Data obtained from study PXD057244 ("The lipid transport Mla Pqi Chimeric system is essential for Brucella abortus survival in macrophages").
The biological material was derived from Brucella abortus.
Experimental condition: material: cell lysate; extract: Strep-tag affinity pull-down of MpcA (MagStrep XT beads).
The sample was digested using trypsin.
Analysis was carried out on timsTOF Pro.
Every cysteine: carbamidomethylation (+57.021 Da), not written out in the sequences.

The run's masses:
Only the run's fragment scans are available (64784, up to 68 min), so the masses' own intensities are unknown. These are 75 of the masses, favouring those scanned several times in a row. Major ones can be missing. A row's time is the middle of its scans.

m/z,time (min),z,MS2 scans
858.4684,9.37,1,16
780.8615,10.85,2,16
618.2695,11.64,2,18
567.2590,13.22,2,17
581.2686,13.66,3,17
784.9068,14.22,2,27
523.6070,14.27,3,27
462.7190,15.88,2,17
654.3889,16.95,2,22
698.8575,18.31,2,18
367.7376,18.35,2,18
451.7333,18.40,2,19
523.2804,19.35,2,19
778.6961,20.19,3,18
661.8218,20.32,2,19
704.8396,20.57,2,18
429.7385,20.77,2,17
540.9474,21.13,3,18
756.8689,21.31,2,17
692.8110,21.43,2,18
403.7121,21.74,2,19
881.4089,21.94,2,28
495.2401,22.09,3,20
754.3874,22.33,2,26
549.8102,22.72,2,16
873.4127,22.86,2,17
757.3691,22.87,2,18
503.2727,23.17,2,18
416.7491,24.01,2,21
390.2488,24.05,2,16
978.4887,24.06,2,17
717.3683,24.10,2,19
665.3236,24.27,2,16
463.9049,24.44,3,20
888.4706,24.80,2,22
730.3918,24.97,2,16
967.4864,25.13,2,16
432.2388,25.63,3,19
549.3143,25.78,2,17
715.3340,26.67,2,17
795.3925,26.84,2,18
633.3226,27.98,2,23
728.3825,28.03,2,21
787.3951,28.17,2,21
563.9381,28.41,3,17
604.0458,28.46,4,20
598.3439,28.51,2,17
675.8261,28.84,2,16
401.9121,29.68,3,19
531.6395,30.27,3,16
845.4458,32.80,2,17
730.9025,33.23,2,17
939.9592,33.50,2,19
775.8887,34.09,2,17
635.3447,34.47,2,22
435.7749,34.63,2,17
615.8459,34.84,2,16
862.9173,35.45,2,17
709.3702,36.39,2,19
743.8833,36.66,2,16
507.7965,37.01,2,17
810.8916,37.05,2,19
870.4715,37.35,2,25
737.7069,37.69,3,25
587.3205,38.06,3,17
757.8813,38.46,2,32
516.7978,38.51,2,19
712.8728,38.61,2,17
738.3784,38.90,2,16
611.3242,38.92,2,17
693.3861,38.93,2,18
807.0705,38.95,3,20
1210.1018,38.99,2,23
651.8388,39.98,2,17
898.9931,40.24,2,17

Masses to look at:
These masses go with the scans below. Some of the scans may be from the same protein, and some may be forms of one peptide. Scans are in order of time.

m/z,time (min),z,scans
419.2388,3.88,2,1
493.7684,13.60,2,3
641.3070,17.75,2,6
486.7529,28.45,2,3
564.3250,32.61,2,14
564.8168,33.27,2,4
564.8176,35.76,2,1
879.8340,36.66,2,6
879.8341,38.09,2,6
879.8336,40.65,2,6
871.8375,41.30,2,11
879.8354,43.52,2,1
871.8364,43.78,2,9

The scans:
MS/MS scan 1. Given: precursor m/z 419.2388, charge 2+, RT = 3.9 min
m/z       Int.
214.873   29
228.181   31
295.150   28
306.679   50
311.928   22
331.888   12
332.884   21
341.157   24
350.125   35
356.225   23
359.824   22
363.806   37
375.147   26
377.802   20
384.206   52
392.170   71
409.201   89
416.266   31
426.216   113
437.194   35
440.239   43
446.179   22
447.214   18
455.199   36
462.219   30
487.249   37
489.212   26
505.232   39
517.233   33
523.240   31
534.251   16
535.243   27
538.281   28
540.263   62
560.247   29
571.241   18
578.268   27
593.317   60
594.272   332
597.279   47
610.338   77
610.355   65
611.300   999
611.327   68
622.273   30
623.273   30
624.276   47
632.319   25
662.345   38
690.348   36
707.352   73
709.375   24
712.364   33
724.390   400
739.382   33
Call: LLANNHR - 99%
From: DUF1508 domain-containing protein (BruAb1_0978, Q57DF3)
Peak annotations: y2-17 295.150, y3-17 409.201, y3 426.216, y4-17 523.240, y4 540.263, y5-17 594.272, y5 611.300, y6-17 707.352, y6 724.390

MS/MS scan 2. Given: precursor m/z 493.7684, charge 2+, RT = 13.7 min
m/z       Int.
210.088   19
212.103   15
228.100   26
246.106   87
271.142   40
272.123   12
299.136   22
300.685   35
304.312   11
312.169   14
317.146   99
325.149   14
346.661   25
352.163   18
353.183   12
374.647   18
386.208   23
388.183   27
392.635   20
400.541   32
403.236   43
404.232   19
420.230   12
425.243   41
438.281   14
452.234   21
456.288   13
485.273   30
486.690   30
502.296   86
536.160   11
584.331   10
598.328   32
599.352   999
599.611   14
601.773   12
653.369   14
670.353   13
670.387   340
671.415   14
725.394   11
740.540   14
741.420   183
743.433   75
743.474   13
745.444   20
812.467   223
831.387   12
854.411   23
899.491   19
Call: SSAAAPVVER - 99%
From: DUF1508 domain-containing protein (BruAb1_0978, Q57DF3)
Peak annotations: b3-18 228.100, b3 246.106, b4-18 299.136, b4 317.146, y3-17 386.208, b5 388.183, y3 403.236, PVVE internal 425.243, y4-17 485.273, y4 502.296, y5 599.352, y6-17 653.369, y6 670.387, y7 741.420, y8 812.467, y9 899.491

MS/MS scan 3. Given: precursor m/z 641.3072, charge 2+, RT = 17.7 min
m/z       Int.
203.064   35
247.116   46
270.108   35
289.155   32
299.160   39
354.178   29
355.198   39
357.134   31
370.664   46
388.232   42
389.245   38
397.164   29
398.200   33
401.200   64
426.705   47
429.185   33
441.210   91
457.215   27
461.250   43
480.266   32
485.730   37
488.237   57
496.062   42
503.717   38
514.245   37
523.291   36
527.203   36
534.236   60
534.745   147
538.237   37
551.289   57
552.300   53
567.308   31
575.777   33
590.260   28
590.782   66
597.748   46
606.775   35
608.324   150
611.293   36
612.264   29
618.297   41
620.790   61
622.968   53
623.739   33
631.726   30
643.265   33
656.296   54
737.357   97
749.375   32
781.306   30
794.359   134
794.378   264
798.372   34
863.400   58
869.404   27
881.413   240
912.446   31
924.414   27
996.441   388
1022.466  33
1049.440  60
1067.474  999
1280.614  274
Call: TIADSGEGYVNR - 99%
From: DUF1508 domain-containing protein (BruAb1_0978, Q57DF3)
Peak annotations: DS internal 203.064, y3 388.232, b4 401.200, y8^2+ 441.210, b5 488.237, y10^2+ 534.236, y4 551.289, y11^2+ 590.782, y5 608.324, b7-18 656.296, y6 737.357, y7 794.378, y8-18 863.400, y8 881.413, y9 996.441, y10 1067.474

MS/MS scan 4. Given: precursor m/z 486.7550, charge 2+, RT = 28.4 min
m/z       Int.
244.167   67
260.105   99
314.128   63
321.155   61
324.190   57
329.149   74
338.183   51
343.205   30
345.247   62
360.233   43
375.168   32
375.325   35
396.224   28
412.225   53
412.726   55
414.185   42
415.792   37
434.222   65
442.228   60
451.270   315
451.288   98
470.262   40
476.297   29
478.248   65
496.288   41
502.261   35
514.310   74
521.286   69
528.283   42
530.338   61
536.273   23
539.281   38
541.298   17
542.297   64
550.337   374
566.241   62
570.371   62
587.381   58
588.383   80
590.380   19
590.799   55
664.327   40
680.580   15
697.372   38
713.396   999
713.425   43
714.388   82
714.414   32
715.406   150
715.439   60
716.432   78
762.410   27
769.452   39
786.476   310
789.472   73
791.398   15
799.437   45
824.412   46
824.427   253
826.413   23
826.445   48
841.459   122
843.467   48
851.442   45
Call: MQYVLYR - 99%
From: DUF1508 domain-containing protein (BruAb1_0978, Q57DF3)
Peak annotations: b2 260.105, y2-17 321.155, y2 338.183, y6-17^2+ 412.726, y3 451.270, precursor-17^2+ 478.248, y4 550.337, y5 713.396, y6-17 824.427, y6 841.459

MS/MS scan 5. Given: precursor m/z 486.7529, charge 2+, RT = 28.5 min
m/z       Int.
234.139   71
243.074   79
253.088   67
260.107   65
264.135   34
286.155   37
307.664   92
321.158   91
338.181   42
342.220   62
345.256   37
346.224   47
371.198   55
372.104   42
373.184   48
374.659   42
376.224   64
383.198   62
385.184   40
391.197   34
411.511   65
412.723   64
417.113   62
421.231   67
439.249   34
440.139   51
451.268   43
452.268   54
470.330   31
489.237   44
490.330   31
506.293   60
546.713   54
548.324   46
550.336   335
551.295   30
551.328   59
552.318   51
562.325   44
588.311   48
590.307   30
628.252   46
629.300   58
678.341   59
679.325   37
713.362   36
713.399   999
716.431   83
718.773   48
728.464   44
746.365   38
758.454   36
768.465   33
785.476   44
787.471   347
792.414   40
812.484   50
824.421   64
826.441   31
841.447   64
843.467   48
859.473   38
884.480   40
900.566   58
The same precursor as scan 4 and at about the same time. Shared peaks include scan 4's b2, y2, y3, y4, y5 and y6.
Call: MQYVLYR - 99%
From: DUF1508 domain-containing protein (BruAb1_0978, Q57DF3)
Peak annotations: b2 260.107, y2-17 321.158, y2 338.181, YVL internal 376.224, QYV internal 391.197, y6-17^2+ 412.723, y6^2+ 421.231, y3 451.268, y4 550.336, y5 713.399, y6-17 824.421, y6 841.447

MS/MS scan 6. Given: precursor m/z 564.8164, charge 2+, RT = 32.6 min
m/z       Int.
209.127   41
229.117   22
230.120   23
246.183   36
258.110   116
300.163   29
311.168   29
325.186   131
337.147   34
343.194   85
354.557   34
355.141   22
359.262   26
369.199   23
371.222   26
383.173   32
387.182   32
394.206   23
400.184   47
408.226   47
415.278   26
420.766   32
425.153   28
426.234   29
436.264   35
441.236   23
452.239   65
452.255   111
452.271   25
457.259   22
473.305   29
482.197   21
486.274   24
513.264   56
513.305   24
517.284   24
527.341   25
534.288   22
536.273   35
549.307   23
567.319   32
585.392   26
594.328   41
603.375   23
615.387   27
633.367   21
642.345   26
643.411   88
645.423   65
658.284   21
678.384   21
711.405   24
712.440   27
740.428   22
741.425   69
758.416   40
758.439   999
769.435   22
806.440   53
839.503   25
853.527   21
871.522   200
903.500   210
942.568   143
Call: ADAIN[Deamidated]GINLVK - 99%
From: DUF1508 domain-containing protein (BruAb1_0978, Q57DF3)
Peak annotations: IN[Deamidated] internal 229.117, y2 246.183, b3 258.110, y3 359.262, N[Deamidated]GIN internal 400.184, y8^2+ 436.264, y4 473.305, y6 643.411, y7-17 741.425, y7 758.439, y8 871.522, y9 942.568

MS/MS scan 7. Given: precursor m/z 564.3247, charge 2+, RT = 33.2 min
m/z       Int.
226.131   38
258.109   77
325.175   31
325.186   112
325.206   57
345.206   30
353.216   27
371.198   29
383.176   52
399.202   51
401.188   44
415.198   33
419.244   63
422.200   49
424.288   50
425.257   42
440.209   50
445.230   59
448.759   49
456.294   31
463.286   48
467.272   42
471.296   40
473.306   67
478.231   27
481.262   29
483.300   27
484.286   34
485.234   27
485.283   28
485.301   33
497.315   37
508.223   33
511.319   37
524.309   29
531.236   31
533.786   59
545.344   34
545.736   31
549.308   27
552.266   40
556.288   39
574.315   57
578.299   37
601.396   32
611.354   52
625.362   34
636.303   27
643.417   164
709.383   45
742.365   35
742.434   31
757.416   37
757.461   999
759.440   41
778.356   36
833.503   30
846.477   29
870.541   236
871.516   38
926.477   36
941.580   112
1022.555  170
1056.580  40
Compared with scan 6, the neutral mass is about 0.98 Da lighter. Shared peaks include that scan's b3, y4 and y6. Moved by the same mass: that scan's y7 to 757.461, y8 to 870.541, y9 to 941.580.
Call: ADAINGINLVK - 99%
From: DUF1508 domain-containing protein (BruAb1_0978, Q57DF3)
Peak annotations: b3 258.109, b4 371.198, NGIN internal 399.202, y9^2+ 471.296, y4 473.306, b5 485.234, y6 643.417, y7 757.461, y8 870.541, y9 941.580

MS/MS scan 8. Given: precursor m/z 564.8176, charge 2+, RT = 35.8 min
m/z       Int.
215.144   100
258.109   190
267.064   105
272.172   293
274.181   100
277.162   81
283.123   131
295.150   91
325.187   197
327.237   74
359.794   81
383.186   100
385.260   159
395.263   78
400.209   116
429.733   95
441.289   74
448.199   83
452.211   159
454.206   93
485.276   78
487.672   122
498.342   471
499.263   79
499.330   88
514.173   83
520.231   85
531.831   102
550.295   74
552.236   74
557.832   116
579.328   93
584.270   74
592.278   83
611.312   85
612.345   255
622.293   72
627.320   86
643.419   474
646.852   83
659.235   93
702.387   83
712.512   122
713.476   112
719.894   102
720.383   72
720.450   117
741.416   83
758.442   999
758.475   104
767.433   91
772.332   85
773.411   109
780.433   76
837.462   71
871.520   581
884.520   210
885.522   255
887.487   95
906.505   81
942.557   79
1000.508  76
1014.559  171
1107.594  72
The same precursor as scan 6, but 3 min later. Recurring here: scan 6's b3, y6, y7, y8 and y9.
Call: ADAIN[Deamidated]GINLVK - 75%
From: DUF1508 domain-containing protein (BruAb1_0978, Q57DF3), if the peptide is right
Peak annotations: b3 258.109, y6 643.419, y7-17 741.416, y7 758.442, y8 871.520, y9 942.557

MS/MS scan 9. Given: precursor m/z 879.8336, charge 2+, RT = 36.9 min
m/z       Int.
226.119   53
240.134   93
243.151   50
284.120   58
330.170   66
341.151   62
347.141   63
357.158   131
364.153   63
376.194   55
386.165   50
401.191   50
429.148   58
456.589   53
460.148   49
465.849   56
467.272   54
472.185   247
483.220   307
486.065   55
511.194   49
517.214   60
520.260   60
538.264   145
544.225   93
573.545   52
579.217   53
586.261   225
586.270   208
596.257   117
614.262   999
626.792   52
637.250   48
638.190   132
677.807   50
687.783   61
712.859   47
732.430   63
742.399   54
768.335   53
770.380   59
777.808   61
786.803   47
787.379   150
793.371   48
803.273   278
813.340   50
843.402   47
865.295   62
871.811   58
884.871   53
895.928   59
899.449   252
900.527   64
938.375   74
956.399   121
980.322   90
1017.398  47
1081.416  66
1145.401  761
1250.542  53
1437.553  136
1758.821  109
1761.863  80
Call: DAAPAGMPGGMGGM[Oxidation]GGM[Oxidation]DF - 60%
From: Chaperonin GroEL (groEL, P0CB35), if the peptide is right
Peak annotations: PAG internal 226.119, AAP internal 240.134, PAGM internal 357.158, y3-64 364.153, b6 483.220, a7 586.270, b7-18 596.257, b7 614.262, b9 768.335, y8 803.273, b11 956.399, y12-64 1081.416, y12 1145.401, y16-64 1437.553

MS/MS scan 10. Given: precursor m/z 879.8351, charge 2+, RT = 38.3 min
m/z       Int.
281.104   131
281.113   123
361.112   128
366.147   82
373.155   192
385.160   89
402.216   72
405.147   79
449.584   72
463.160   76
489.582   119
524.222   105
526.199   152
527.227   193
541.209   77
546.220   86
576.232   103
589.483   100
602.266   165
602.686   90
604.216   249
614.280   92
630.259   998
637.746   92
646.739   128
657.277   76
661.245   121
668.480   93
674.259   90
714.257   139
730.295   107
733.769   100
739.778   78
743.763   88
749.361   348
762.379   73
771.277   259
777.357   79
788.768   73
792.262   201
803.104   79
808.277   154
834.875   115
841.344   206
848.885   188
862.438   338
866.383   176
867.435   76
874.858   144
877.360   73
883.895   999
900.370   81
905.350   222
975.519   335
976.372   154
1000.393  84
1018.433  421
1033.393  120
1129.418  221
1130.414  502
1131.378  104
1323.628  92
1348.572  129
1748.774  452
Call: DAAPAGM[Oxidation]PGGM[Oxidation]GGMGGMDF - 90%
From: Chaperonin GroEL (groEL, P0CB35)
Peak annotations: y2 281.113, y5 526.199, b7 630.259, y7 714.257, y8 771.277, b10-64 777.357, b10 841.344, y12 1129.418

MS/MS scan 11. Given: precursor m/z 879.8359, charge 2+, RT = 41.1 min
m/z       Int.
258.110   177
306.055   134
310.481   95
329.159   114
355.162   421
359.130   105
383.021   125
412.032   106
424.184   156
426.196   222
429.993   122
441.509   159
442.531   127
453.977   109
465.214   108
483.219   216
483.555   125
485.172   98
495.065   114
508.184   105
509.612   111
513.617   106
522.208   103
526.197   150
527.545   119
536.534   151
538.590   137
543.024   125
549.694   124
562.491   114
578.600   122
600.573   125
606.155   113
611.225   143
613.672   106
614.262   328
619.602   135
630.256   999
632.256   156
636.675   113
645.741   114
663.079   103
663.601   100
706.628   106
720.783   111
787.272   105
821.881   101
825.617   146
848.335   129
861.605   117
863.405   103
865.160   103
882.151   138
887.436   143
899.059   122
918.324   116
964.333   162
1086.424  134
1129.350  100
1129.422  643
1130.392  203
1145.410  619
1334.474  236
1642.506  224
The same precursor as scan 10, but 3 min later. A modification may sit on another residue here, which would move the fragments between the two sites. Recurring here: scan 10's b7, y5 and y12.
Call: DAAPAGM[Oxidation]PGGMGGM[Oxidation]GGMDF - 55% / DAAPAGMPGGM[Oxidation]GGM[Oxidation]GGMDF - 20% / DAAPAGM[Oxidation]PGGMGGMGGM[Oxidation]DF - 15% / DAAPAGMPGGM[Oxidation]GGMGGM[Oxidation]DF - 5%
Same sequence; the site is what is uncertain.
From: Chaperonin GroEL (groEL, P0CB35)
Peak annotations for the first candidate: b3 258.110, b4 355.162, b5 426.196, b6-18 465.214, b6 483.219, y5-18 508.184, y5 526.197, b7 630.256, y8 787.272, y9 918.324, b13 1086.424, y12 1129.422

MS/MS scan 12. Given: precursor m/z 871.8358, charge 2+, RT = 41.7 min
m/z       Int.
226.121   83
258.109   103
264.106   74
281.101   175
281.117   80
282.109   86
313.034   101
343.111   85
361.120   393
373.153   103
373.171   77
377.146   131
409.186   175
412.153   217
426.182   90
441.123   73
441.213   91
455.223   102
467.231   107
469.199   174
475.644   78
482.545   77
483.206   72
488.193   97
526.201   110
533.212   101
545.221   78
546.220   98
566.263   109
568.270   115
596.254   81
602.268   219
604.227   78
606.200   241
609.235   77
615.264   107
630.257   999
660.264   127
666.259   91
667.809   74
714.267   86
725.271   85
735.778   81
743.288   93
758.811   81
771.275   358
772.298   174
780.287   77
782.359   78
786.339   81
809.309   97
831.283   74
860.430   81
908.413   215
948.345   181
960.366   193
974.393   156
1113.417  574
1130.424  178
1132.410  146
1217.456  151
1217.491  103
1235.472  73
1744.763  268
Relative to scan 10, the neutral mass is about 16.00 Da lighter. Shared peaks include that scan's b7, y2, y5, y7 and y8. Shifted by that mass: scan 10's y12 to 1113.417.
Call: DAAPAGM[Oxidation]PGGMGGMGGMDF - 90%
From: Chaperonin GroEL (groEL, P0CB35)
Peak annotations: PAG internal 226.121, b3 258.109, y2 281.117, GGMD internal 361.120, PAGM[Oxidation] internal 373.153, y3 412.153, y5 526.201, b7-64 566.263, b7 630.257, y7 714.267, y8 771.275, y12 1113.417, b14 1217.491

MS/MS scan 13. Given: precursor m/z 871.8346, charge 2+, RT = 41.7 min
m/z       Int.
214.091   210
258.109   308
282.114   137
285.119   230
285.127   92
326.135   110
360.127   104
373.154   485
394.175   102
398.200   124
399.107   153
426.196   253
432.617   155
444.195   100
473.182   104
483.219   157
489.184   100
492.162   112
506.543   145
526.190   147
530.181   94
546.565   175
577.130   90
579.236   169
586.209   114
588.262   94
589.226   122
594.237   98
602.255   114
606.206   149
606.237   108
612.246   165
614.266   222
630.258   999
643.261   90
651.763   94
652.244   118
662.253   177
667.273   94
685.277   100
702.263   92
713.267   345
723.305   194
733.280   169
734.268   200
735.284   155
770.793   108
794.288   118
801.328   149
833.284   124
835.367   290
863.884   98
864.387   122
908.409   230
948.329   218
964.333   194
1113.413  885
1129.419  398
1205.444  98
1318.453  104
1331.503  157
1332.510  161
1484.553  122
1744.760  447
The same precursor as scan 12 and at about the same time. The peaks in common include scan 12's b3, b7, y5 and y12.
Call: DAAPAGM[Oxidation]PGGMGGMGGMDF - 90%
From: Chaperonin GroEL (groEL, P0CB35)
Peak annotations: b3 258.109, PAGM[Oxidation] internal 373.154, a5 398.200, b5 426.196, b6 483.219, y5 526.190, a7 602.255, b7-18 612.246, b7 630.258, y12 1113.413, b16 1331.503, b16 iso1 1332.510

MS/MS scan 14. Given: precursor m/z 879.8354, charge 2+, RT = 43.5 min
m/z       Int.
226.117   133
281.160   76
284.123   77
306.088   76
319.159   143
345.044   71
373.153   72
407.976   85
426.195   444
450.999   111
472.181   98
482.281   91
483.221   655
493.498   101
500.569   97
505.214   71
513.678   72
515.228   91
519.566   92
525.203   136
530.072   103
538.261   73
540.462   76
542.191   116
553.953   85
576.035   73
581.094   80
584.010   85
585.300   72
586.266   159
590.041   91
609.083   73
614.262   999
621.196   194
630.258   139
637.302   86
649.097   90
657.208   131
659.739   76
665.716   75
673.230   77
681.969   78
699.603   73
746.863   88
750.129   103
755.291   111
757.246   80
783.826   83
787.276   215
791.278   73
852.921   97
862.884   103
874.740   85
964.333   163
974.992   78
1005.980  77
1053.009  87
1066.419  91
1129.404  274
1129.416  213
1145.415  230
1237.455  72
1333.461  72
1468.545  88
Relative to scan 13, the neutral mass is about 16.00 Da heavier. Shared peaks include that scan's b5 and b6. Moved by the same mass: scan 13's y5 to 542.191.
Call: DAAPAGMPGGM[Oxidation]GGMGGM[Oxidation]DF - 60% / DAAPAGM[Oxidation]PGGMGGMGGM[Oxidation]DF - 25%
Same sequence; the site is what is uncertain.
From: Chaperonin GroEL (groEL, P0CB35)
Peak annotations for the first candidate: PAG internal 226.117, b5 426.195, b6 483.221, y5 542.191, a7 586.266, b7 614.262, y6 673.230, y8 787.276, y12 1145.415, y14 1333.461

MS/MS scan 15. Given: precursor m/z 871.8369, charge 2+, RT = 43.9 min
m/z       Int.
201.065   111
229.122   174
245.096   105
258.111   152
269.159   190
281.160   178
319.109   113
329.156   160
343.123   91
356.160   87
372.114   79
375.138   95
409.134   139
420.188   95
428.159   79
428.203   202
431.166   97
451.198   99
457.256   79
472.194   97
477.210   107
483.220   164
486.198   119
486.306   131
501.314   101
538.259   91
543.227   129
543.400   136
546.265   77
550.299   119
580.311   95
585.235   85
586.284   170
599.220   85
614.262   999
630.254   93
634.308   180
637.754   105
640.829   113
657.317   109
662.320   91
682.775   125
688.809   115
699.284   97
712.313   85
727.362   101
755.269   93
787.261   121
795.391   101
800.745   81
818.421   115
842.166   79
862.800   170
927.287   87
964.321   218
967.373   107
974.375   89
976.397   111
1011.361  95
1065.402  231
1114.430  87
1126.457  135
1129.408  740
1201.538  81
Call: DAAPAGMPGGM[Oxidation]GGMGGMDF - 25% / DAAPAGMPGGMGGM[Oxidation]GGMDF - 25% / DAAPAGMPGGMGGMGGM[Oxidation]DF - 10%
Same sequence; the site is what is uncertain.
From: Chaperonin GroEL (groEL, P0CB35), if the peptide is right
Peak annotations for the first candidate: b3 258.111, GGM[Oxidation]G internal 319.109, b6 483.220, b7 614.262, y12 1129.408

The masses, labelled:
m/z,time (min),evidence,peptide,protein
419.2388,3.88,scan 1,LLANNHR,DUF1508 domain-containing protein (Q57DF3)
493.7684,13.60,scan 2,SSAAAPVVER,DUF1508 domain-containing protein (Q57DF3)
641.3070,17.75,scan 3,TIADSGEGYVNR,DUF1508 domain-containing protein (Q57DF3)
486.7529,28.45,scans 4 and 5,MQYVLYR,DUF1508 domain-containing protein (Q57DF3)
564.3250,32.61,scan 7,ADAINGINLVK,DUF1508 domain-containing protein (Q57DF3)
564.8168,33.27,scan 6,ADAIN[Deamidated]GINLVK,DUF1508 domain-containing protein (Q57DF3)
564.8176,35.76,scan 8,ADAIN[Deamidated]GINLVK (uncertain),"DUF1508 domain-containing protein (Q57DF3), if the peptide is right"
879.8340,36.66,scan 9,DAAPAGMPGGMGGM[Oxidation]GGM[Oxidation]DF (uncertain),"groEL, if the peptide is right"
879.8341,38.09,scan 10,DAAPAGM[Oxidation]PGGM[Oxidation]GGMGGMDF,groEL
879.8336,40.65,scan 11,DAAPAGM[Oxidation]PGGMGGM[Oxidation]GGMDF (site uncertain),groEL
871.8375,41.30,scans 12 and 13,DAAPAGM[Oxidation]PGGMGGMGGMDF,groEL
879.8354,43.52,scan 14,DAAPAGMPGGM[Oxidation]GGMGGM[Oxidation]DF (site uncertain),groEL
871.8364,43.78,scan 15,DAAPAGMPGGM[Oxidation]GGMGGMDF (only a guess),"groEL, if the peptide is right"

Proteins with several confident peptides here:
- Scans 1, 2, 3, 4, 5, 6 and 7: 5 peptides of DUF1508 domain-containing protein (BruAb1_0978, Q57DF3). These scans cover residues 1-7 and 17-56 of its 56 residues. Scan 8 may belong here too.